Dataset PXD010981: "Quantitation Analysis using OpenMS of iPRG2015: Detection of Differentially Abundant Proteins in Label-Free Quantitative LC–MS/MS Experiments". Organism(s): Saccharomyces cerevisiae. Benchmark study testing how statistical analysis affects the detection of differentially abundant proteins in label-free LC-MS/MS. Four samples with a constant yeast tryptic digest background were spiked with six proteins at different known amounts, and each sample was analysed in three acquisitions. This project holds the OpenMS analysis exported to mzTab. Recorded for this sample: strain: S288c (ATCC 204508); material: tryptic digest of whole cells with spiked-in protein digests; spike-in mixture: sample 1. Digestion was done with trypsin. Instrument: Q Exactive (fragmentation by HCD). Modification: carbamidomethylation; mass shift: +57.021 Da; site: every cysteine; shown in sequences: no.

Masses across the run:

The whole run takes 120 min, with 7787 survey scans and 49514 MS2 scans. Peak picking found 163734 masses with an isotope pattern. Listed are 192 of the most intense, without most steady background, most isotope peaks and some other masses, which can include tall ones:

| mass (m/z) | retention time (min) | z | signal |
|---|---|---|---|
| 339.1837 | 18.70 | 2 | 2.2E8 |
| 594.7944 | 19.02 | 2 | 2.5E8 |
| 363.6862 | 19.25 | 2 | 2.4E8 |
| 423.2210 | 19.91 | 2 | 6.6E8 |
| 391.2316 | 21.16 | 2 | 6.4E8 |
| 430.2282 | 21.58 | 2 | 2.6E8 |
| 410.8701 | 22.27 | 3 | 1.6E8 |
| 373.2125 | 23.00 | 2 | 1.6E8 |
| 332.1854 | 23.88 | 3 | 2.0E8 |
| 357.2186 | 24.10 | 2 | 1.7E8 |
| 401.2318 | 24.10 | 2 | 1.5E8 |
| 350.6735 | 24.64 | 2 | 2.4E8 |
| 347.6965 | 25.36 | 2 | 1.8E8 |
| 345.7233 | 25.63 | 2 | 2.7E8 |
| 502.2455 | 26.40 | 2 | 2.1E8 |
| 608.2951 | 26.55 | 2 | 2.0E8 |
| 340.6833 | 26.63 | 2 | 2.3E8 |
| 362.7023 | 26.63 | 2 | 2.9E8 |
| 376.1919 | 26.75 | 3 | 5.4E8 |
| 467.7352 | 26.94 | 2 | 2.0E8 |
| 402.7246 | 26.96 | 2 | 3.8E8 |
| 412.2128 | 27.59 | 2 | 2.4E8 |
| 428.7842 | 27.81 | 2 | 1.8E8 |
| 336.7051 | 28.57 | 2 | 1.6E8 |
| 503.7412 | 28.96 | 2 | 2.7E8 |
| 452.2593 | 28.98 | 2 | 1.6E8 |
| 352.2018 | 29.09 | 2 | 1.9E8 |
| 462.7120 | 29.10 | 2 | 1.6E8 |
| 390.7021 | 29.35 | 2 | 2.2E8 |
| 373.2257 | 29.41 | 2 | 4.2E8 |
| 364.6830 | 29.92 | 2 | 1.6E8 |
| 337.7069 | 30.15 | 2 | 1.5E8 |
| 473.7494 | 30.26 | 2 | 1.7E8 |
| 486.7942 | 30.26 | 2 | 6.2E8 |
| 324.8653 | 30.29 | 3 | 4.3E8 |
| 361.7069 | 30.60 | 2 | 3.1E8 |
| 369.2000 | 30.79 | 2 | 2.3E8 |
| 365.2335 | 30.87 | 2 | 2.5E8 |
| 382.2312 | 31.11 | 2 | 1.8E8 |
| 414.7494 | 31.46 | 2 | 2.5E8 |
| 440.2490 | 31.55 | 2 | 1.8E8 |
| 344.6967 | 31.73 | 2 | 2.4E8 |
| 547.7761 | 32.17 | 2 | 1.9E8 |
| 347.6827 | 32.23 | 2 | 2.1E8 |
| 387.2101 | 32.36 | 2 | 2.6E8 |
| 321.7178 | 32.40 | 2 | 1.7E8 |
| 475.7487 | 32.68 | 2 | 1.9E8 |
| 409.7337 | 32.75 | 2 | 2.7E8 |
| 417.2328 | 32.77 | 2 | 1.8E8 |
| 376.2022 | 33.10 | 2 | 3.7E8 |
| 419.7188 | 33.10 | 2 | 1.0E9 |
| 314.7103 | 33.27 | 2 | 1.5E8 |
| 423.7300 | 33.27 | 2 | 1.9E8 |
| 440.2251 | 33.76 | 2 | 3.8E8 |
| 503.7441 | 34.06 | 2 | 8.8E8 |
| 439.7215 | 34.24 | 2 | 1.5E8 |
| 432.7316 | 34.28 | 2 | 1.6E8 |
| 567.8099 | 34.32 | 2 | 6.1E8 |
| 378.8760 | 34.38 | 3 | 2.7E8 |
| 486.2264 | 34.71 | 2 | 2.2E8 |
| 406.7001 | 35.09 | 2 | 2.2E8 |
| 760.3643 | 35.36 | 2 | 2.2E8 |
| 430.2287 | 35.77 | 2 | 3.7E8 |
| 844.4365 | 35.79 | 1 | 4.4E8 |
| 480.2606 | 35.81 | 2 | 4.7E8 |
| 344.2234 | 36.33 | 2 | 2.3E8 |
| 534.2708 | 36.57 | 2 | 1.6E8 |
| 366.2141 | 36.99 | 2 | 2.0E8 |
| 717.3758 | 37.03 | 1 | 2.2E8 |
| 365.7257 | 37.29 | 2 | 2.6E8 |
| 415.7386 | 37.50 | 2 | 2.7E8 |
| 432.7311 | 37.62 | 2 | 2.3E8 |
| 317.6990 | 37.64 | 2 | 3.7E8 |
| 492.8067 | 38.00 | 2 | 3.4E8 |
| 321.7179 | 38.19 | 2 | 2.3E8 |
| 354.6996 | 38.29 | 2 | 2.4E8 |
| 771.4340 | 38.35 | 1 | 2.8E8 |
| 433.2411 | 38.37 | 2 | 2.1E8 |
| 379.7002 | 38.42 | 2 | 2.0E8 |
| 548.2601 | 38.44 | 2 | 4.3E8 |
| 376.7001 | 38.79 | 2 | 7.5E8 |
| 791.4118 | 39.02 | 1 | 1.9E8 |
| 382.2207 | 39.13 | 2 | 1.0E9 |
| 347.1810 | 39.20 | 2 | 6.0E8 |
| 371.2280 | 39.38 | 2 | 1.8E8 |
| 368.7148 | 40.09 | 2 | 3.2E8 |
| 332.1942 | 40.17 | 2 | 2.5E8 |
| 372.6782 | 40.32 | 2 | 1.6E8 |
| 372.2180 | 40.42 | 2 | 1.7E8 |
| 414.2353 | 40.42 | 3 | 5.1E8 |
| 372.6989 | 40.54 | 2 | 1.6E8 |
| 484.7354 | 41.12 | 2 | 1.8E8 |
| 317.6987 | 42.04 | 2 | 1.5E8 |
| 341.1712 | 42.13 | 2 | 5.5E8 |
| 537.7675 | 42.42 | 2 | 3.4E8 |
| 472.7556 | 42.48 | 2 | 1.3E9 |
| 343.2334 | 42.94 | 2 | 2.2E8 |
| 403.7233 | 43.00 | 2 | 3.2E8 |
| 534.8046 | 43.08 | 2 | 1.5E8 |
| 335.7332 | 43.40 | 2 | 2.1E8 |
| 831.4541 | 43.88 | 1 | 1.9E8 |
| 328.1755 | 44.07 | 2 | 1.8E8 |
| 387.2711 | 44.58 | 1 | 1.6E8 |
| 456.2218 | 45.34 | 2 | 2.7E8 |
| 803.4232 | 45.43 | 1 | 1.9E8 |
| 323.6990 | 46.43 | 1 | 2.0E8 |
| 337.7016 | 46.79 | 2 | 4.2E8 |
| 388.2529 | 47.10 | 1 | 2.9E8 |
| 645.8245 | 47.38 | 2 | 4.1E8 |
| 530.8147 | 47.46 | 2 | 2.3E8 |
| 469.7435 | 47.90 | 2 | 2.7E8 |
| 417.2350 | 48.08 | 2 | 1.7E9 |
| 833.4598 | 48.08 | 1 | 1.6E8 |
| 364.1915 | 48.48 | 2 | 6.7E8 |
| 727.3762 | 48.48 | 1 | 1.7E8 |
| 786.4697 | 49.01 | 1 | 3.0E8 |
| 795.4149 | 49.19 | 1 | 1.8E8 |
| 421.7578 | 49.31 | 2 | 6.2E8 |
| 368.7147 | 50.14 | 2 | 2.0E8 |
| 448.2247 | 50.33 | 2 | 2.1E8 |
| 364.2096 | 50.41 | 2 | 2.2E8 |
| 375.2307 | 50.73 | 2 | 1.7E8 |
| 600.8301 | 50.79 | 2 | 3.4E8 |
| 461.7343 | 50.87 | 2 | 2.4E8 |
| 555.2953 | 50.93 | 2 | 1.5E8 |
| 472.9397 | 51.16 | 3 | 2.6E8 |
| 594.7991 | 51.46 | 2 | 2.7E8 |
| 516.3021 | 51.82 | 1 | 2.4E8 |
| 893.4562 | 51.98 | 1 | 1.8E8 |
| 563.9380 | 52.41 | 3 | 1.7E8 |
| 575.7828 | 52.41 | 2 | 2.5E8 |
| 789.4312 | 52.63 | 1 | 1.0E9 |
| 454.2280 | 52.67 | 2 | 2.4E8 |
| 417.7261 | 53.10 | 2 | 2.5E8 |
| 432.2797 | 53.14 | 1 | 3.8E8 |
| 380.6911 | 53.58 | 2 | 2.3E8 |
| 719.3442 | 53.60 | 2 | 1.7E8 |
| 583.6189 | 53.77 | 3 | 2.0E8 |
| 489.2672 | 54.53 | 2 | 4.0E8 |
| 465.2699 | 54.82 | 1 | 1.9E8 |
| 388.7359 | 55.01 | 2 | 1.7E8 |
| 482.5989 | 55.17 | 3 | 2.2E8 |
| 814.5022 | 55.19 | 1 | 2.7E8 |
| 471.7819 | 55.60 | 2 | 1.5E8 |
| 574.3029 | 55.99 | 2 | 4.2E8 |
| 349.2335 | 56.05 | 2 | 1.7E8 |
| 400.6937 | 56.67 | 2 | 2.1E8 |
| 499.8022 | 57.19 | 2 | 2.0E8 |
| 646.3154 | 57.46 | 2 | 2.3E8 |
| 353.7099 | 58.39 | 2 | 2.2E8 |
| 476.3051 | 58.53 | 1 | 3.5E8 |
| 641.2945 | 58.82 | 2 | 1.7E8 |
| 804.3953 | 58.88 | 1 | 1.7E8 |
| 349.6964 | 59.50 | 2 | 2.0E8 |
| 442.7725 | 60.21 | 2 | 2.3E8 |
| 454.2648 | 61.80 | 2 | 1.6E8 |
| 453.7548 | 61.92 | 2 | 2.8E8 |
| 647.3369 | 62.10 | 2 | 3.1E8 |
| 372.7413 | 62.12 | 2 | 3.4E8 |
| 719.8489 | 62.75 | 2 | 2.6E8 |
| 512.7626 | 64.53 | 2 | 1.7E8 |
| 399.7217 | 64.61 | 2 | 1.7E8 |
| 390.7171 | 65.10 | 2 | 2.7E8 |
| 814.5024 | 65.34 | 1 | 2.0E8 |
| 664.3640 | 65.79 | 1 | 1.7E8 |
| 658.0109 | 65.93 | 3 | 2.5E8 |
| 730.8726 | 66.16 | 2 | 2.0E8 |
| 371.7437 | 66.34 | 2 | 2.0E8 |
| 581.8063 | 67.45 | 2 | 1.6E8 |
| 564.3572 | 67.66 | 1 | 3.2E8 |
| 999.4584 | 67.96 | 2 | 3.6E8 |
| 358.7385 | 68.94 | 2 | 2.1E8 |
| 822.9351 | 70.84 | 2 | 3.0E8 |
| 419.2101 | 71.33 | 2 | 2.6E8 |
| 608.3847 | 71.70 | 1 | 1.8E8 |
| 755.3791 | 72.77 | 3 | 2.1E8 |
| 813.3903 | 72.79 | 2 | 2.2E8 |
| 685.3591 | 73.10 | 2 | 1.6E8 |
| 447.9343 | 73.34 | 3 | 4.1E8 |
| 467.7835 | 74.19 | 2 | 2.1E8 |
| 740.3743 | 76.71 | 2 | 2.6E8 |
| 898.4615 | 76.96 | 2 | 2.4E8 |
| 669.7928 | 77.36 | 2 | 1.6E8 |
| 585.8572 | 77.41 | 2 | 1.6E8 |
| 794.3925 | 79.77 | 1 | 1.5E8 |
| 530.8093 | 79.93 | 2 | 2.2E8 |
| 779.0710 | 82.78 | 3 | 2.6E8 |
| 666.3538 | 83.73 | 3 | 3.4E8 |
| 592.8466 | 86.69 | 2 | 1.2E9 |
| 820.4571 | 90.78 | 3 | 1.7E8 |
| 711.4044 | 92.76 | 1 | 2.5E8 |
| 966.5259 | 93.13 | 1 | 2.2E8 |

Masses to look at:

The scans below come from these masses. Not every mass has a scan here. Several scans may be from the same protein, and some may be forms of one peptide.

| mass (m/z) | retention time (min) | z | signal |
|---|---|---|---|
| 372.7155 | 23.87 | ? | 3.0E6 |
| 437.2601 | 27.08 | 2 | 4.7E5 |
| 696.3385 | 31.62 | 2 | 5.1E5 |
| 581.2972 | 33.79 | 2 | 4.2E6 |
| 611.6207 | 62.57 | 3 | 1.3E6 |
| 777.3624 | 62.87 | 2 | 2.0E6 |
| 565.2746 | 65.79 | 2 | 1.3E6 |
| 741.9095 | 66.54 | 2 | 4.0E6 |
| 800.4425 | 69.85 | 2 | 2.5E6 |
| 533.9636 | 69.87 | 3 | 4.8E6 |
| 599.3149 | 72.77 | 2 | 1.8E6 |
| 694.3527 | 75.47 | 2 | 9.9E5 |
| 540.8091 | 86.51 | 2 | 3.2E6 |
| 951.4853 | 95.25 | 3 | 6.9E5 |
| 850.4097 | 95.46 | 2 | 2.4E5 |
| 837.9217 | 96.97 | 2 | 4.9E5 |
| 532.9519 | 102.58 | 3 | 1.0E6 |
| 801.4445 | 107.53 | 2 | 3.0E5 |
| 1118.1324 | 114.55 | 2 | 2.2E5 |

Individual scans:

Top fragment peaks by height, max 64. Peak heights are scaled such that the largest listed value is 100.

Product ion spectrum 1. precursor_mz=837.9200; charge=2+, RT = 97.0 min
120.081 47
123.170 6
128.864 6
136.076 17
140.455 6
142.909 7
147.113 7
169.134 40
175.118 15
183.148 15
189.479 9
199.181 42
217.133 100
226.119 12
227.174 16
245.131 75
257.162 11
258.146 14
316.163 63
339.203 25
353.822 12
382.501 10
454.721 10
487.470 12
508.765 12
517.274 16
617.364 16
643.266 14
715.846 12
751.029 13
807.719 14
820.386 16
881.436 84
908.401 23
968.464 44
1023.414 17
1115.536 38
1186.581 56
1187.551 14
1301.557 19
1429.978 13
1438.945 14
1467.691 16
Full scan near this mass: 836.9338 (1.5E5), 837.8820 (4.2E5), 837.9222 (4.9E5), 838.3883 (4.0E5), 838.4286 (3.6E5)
Candidates, best first:
1) IMPFAFSPQFAYQK - 90%
Ions assigned:
* 217.133 = a2
* 881.436 = y7
* 245.131 = b2
* 316.163 = internal PFA
* 1186.581 = y10
* 120.081 = immonium F
* 968.464 = y8
* 1115.536 = y9
* 136.076 = immonium Y
* 258.146 = y2-17
* 715.846 = y12^2+
* 147.113 = y1

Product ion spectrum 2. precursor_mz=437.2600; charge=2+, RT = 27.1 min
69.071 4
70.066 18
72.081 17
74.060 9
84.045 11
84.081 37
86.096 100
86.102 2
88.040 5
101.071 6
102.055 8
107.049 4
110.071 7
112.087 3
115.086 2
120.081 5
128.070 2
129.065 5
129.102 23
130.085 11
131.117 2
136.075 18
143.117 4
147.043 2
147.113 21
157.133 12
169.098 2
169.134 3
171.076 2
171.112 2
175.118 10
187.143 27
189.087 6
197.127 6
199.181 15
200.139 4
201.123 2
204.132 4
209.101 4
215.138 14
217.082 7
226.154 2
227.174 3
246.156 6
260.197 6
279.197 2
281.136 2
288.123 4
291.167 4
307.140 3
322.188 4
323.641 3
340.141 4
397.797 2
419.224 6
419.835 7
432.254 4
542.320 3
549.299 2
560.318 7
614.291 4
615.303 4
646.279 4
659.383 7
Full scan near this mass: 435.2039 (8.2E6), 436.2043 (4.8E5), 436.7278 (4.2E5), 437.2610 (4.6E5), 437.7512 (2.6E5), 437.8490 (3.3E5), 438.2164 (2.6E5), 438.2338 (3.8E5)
Candidates, best first:
1) TLVWNIK - 60%
2) anything else - 40%
Ions assigned:
* 86.096 = immonium L/I
* 84.081 = immonium K-17
* 187.143 = a2
* 129.102 = y1-18
* 147.113 = y1
* 72.081 = immonium V
* 215.138 = b2
* 130.085 = y1-17
* 74.060 = a1
* 659.383 = y5
* 560.318 = y4
* 197.127 = b2-18
* 260.197 = y2

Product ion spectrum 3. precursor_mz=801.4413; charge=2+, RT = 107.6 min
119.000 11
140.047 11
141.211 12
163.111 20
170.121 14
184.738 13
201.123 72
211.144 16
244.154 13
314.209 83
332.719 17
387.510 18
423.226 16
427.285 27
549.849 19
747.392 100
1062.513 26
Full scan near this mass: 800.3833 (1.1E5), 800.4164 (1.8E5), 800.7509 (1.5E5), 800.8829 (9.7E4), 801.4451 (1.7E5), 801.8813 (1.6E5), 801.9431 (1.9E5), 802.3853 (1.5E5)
Candidates, best first:
1) SLLILAEDPFLENK - 90%
Ions assigned:
* 747.392 = y6
* 314.209 = b3
* 201.123 = b2
* 427.285 = b4
* 1062.513 = y9

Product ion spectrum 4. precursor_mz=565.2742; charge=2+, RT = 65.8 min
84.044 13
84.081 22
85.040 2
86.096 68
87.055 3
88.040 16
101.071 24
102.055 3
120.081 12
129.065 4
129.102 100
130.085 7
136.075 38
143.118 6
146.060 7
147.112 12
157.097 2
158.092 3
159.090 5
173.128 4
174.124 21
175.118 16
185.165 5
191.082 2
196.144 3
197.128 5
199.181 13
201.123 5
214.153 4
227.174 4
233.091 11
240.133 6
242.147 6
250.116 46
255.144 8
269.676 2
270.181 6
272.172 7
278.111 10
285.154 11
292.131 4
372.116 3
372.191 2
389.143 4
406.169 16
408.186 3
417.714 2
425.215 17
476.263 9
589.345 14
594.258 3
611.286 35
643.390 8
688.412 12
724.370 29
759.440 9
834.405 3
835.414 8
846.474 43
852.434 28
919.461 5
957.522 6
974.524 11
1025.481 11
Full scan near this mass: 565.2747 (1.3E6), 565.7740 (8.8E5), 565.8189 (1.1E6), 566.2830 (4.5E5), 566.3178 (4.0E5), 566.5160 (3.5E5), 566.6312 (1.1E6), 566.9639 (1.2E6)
Candidates, best first:
1) NYQIWSYR - 99%
Ions assigned:
* 86.096 = immonium L/I
* 250.116 = a2
* 136.075 = immonium Y
* 611.286 = y4
* 724.370 = y5
* 852.434 = y6
* 101.071 = immonium Q
* 425.215 = y3
* 406.169 = b3
* 175.118 = y1
* 84.044 = immonium Q-17
* 278.111 = b2
* 835.414 = y6-17
* 242.147 = internal QI
* 159.090 = immonium W
* 214.153 = internal QI-28
* 389.143 = b3-17
* 594.258 = y4-17
* 834.405 = y6-18
* 158.092 = y1-17
* 408.186 = y3-17
* 87.055 = a1
* 417.714 = y6-18^2+

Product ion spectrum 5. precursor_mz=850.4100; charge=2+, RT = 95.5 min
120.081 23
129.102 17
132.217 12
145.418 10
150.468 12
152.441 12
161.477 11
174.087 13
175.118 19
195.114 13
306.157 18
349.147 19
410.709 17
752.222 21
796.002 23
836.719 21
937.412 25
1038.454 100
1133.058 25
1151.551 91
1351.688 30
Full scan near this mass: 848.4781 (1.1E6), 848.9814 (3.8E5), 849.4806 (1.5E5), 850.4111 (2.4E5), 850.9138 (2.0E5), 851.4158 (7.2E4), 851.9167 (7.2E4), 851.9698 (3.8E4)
Candidates, best first:
1) NSFSLLTECLQTMR - 90%
Ions assigned:
* 1038.454 = y8
* 1151.551 = y9
* 1351.688 = y11
* 937.412 = y7
* 120.081 = immonium F
* 175.118 = y1
* 349.147 = b3
* 306.157 = y2
* 174.087 = a2

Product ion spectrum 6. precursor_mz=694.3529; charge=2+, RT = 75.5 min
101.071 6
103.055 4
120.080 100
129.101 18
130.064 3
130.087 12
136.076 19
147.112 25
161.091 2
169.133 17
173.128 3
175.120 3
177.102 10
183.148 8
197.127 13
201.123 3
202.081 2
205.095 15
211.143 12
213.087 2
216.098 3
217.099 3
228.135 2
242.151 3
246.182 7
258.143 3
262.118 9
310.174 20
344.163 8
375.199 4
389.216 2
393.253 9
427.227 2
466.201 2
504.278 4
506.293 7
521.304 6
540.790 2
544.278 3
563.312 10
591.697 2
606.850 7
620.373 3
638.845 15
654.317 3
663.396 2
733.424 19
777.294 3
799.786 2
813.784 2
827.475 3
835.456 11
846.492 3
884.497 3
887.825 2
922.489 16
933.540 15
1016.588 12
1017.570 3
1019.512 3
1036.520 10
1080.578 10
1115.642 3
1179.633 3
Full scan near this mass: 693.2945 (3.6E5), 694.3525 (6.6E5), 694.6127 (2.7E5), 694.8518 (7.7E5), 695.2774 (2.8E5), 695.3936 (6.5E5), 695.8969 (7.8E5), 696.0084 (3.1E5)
Candidates, best first:
1) FGFNSSQVQFVK - 99%
Ions assigned:
* 120.080 = immonium F
* 147.112 = y1
* 129.101 = y1-18
* 922.489 = y8
* 205.095 = b2
* 130.087 = y1-17
* 835.456 = y7
* 177.102 = a2
* 1036.520 = y9
* 262.118 = internal FN
* 393.253 = y3
* 246.182 = y2
* 521.304 = y4
* 101.071 = immonium Q
* 375.199 = internal VQF
* 504.278 = y4-17
* 1019.512 = y9-17
* 620.373 = y5
* 202.081 = internal NS
* 466.201 = b4

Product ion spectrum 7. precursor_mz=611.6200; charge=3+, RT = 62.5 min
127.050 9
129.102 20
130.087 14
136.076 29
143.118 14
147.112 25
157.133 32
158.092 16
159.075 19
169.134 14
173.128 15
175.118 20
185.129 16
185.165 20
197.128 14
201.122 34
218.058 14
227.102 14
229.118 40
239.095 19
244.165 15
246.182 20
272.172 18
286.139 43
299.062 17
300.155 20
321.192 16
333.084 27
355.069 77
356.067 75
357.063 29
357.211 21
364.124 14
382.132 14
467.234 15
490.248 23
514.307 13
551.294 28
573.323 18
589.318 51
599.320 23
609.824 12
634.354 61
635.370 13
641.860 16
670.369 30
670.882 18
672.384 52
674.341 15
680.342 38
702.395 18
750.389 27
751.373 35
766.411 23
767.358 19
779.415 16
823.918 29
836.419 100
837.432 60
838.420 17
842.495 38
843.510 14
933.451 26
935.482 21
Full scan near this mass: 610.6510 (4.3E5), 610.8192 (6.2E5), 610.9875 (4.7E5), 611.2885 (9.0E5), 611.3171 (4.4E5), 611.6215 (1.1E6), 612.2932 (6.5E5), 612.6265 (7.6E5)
Candidates, best first:
1) EDHLYNGDDALVDEVK via the M+1 peak - 75%
2) EDHLYN[Deamidated]GDDALVDEVK - 10%
The extra dalton could be deamidation or an isotope peak.
Ions assigned (top candidate):
* 589.318 = y5
* 136.076 = immonium Y
* 147.112 = y1
* 490.248 = y4
* 357.211 = y3-18
* 129.102 = y1-18
* 246.182 = y2
* 702.395 = y6
* 130.087 = y1-17
* 382.132 = b3
* 364.124 = b3-18

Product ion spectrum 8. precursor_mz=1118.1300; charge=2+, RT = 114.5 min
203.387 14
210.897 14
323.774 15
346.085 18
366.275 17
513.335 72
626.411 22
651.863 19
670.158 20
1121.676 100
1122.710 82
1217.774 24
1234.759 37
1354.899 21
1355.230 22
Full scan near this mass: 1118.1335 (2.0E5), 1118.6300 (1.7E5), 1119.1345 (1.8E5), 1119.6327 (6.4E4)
Candidates, best first:
1) ISNATTNGEILPGILDLPVGLK - 60%
2) anything else - 40%
Ions assigned:
* 1121.676 = y11
* 513.335 = y5
* 1234.759 = y12
* 1217.774 = y12-17
* 626.411 = y6

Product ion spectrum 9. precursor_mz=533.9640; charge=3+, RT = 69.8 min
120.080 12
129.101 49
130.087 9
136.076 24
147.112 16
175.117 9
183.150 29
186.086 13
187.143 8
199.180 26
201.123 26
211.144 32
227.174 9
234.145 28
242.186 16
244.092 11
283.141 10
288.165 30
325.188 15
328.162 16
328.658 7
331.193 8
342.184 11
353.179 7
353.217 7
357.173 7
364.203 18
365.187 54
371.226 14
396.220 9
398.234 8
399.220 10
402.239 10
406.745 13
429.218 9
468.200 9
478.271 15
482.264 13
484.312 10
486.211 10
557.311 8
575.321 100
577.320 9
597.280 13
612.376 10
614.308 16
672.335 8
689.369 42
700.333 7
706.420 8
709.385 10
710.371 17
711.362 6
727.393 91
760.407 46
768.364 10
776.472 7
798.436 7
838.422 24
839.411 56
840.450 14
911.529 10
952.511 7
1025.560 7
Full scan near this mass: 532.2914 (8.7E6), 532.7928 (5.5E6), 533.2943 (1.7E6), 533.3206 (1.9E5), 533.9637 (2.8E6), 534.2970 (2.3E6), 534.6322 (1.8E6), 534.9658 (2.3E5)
Candidates, best first:
1) LKELQDIANPIMSK - 99%
Ions assigned:
* 575.321 = y5
* 727.393 = b6
* 365.187 = y3
* 129.101 = y1-18
* 760.407 = y7
* 689.369 = y6
* 211.144 = internal PI
* 288.165 = y5^2+
* 183.150 = internal PI-28
* 234.145 = y2
* 364.203 = b6^2+
* 710.371 = b6-17
* 147.112 = y1
* 242.186 = b2
* 325.188 = internal NPI
* 478.271 = y4
* 371.226 = b3
* 186.086 = internal AN
* 244.092 = internal QD
* 342.184 = internal PIM
* 283.141 = internal ANP
* 484.312 = b4
* 911.529 = b8
* 612.376 = b5
* 709.385 = b6-18
* 130.087 = y1-17
* 429.218 = internal PIMS
* 672.335 = y6-17
* 557.311 = y5-18
* 353.217 = b3-18
* 1025.560 = b9

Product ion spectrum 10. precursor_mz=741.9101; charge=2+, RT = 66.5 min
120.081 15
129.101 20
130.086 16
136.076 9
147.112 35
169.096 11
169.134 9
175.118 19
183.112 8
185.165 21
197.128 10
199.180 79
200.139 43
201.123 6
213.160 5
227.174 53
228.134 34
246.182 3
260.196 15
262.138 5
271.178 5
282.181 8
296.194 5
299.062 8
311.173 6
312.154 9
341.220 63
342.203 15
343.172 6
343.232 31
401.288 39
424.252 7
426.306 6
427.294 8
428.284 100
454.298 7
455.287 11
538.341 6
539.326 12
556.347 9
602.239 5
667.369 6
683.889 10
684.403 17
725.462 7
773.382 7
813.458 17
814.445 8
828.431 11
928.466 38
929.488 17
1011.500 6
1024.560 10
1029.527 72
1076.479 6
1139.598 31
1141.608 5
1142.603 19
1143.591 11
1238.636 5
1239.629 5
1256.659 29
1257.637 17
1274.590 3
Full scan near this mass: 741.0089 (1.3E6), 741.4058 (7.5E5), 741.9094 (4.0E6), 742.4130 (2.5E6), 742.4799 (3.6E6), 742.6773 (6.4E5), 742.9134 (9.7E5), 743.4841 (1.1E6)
Candidates, best first:
1) ILNLTDEQQPALK - 99%
Ions assigned:
* 428.284 = y4
* 199.180 = a2
* 1029.527 = y9
* 341.220 = b3
* 227.174 = b2
* 200.139 = internal LN-28
* 928.466 = y8
* 147.112 = y1
* 228.134 = internal LN
* 1256.659 = y11
* 129.101 = y1-18
* 1142.603 = y10
* 684.403 = y6
* 813.458 = y7
* 130.086 = y1-17
* 260.196 = y2
* 539.326 = y5-17
* 169.096 = internal PA
* 556.347 = y5
* 282.181 = internal PAL
* 454.298 = b4
* 426.306 = a4
* 667.369 = y6-17
* 1011.500 = y9-18
* 1239.629 = y11-17
* 1238.636 = y11-18

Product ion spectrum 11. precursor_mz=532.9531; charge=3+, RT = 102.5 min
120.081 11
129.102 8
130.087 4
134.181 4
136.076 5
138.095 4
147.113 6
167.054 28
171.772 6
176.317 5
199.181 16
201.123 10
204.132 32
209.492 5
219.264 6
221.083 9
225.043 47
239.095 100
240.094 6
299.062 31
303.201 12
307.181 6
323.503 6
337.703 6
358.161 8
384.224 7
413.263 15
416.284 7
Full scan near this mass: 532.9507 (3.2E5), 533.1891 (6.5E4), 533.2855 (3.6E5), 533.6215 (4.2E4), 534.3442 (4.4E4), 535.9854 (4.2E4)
Candidates, best first: none found

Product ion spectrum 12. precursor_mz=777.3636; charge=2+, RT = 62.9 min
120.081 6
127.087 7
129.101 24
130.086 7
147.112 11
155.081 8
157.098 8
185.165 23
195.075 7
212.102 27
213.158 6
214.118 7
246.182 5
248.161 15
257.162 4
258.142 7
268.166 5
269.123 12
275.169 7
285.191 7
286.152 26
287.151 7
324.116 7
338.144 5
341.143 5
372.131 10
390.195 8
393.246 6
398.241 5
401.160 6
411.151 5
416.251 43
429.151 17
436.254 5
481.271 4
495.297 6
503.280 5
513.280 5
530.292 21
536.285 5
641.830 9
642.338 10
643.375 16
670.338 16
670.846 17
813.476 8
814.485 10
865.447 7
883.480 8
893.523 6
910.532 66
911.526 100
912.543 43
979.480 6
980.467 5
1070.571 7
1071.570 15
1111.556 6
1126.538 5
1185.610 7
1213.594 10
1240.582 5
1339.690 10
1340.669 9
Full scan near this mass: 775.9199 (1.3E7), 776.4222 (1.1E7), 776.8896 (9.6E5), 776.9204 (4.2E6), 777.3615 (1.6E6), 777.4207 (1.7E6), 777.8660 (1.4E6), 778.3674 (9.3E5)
Candidates, best first:
1) NPESFNSFQIDQK - 99%
Ions assigned:
* 212.102 = b2
* 129.101 = y1-18
* 147.112 = y1
* 1213.594 = y10
* 390.195 = y3
* 195.075 = b2-17
* 258.142 = y2-17
* 865.447 = y7
* 275.169 = y2
* 324.116 = b3-17
* 130.086 = y1-17
* 979.480 = y8
* 120.081 = immonium F
* 411.151 = b4-17
* 503.280 = y4
* 1126.538 = y9
* 341.143 = b3
* 257.162 = y2-18

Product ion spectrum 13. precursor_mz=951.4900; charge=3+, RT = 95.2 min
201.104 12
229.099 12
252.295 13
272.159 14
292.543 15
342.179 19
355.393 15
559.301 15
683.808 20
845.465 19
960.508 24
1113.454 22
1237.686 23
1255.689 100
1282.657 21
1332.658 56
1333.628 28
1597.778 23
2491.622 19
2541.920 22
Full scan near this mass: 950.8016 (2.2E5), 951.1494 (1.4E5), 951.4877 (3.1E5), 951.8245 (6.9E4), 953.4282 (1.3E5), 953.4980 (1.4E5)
Candidates, best first: unidentified

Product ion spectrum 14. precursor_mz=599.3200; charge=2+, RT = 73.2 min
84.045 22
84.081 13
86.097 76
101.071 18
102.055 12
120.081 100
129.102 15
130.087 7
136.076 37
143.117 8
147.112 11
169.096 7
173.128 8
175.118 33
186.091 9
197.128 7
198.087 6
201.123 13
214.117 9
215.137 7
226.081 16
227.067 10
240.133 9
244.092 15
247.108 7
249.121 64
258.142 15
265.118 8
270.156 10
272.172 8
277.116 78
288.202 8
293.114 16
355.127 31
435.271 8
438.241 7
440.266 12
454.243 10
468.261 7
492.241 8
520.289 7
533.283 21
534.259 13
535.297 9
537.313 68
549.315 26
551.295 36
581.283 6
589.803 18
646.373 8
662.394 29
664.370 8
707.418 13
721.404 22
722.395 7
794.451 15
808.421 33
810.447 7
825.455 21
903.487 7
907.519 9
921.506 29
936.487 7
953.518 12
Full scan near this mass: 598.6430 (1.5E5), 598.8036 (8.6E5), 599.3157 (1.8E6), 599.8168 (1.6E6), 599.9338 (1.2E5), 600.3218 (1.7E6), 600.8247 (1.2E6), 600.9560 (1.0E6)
Candidates, best first: unidentified

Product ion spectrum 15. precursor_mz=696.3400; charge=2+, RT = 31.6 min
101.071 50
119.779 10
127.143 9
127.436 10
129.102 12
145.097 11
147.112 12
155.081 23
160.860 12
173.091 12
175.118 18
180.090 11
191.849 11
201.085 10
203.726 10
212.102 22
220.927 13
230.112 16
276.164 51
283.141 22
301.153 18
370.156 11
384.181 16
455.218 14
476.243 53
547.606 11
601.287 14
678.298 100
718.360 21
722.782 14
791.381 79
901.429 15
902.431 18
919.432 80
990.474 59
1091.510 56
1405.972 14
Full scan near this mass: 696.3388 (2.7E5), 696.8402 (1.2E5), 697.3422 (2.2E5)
Candidates, best first:
1) ATQTAQISDAETR - 99%
Ions assigned:
* 678.298 = y6
* 919.432 = y8
* 791.381 = y7
* 990.474 = y9
* 1091.510 = y10
* 476.243 = y4
* 276.164 = y2
* 101.071 = immonium Q
* 155.081 = b2-18
* 212.102 = internal TQ-18
* 283.141 = b3-18
* 175.118 = y1
* 384.181 = b4-18
* 230.112 = internal TQ
* 901.429 = y8-18
* 601.287 = b6
* 455.218 = b5-18
* 173.091 = b2
* 145.097 = a2
* 201.085 = internal AE

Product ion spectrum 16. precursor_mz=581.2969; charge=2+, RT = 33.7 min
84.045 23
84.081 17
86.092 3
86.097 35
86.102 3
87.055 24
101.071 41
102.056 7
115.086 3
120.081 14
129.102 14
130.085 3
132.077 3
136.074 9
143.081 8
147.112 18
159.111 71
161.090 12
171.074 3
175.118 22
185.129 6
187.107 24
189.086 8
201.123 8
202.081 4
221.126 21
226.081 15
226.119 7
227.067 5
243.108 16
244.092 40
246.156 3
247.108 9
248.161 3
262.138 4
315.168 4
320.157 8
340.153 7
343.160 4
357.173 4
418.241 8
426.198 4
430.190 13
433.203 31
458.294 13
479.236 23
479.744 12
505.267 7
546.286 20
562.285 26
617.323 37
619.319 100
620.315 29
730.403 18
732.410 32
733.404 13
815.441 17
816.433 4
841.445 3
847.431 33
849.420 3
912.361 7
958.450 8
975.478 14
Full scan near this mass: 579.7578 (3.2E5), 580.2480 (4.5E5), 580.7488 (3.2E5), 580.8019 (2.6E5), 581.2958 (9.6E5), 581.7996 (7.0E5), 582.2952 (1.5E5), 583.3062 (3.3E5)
Candidates, best first:
1) SVQDLGGSATAR - 99%
Ions assigned:
* 619.319 = y7
* 159.111 = a2
* 101.071 = immonium Q
* 244.092 = internal QD
* 86.097 = immonium L/I
* 847.431 = y9
* 732.410 = y8
* 562.285 = y6
* 187.107 = b2
* 84.045 = immonium Q-17
* 479.236 = y10-18^2+
* 175.118 = y1
* 975.478 = y10
* 430.190 = b4
* 418.241 = y4
* 958.450 = y10-17
* 505.267 = y5
* 343.160 = internal VQD
* 357.173 = internal QDL
* 315.168 = b3
* 202.081 = internal GGS
* 246.156 = y2

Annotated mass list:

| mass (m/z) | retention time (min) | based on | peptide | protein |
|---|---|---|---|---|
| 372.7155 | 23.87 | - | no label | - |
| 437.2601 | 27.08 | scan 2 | TLVWNIK (uncertain) | FMP27, if the peptide is right |
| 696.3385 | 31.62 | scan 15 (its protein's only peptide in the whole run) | ATQTAQISDAETR | ORC1 (rests on one peptide) |
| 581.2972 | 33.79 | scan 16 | SVQDLGGSATAR | NDC1 |
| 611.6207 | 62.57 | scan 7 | EDHLYNGDDALVDEVK via the M+1 peak (uncertain) | SWA2 |
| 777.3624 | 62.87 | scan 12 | NPESFNSFQIDQK | FSH3 |
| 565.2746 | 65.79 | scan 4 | NYQIWSYR | RAM2 |
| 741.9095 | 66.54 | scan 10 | ILNLTDEQQPALK | FSH3 |
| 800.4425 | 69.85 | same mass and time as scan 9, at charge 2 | LKELQDIANPIMSK | SSA1 |
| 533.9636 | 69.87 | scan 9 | LKELQDIANPIMSK | SSA1 |
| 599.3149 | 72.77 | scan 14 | no label | - |
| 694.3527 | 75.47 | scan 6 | FGFNSSQVQFVK | KOG1 |
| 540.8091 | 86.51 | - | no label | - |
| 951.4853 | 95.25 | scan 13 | no label | - |
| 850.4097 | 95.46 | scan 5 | NSFSLLTECLQTMR | SEC3 |
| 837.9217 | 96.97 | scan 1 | IMPFAFSPQFAYQK | FMP27 |
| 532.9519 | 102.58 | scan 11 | no label | - |
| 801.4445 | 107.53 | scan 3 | SLLILAEDPFLENK | KOG1 |
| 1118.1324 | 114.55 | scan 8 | ISNATTNGEILPGILDLPVGLK (uncertain) | SEC3, if the peptide is right |

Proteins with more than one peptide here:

- Scans 3 and 6: 2 peptides of Target of rapamycin complex 1 subunit KOG1 (KOG1, P38873). These scans cover residues 970-983 and 1027-1038 of its 1557 residues.
- Scans 10 and 12: 2 peptides of Family of serine hydrolases 3 (FSH3, Q99369). These scans cover residues 83-95 and 133-145 of its 266 residues.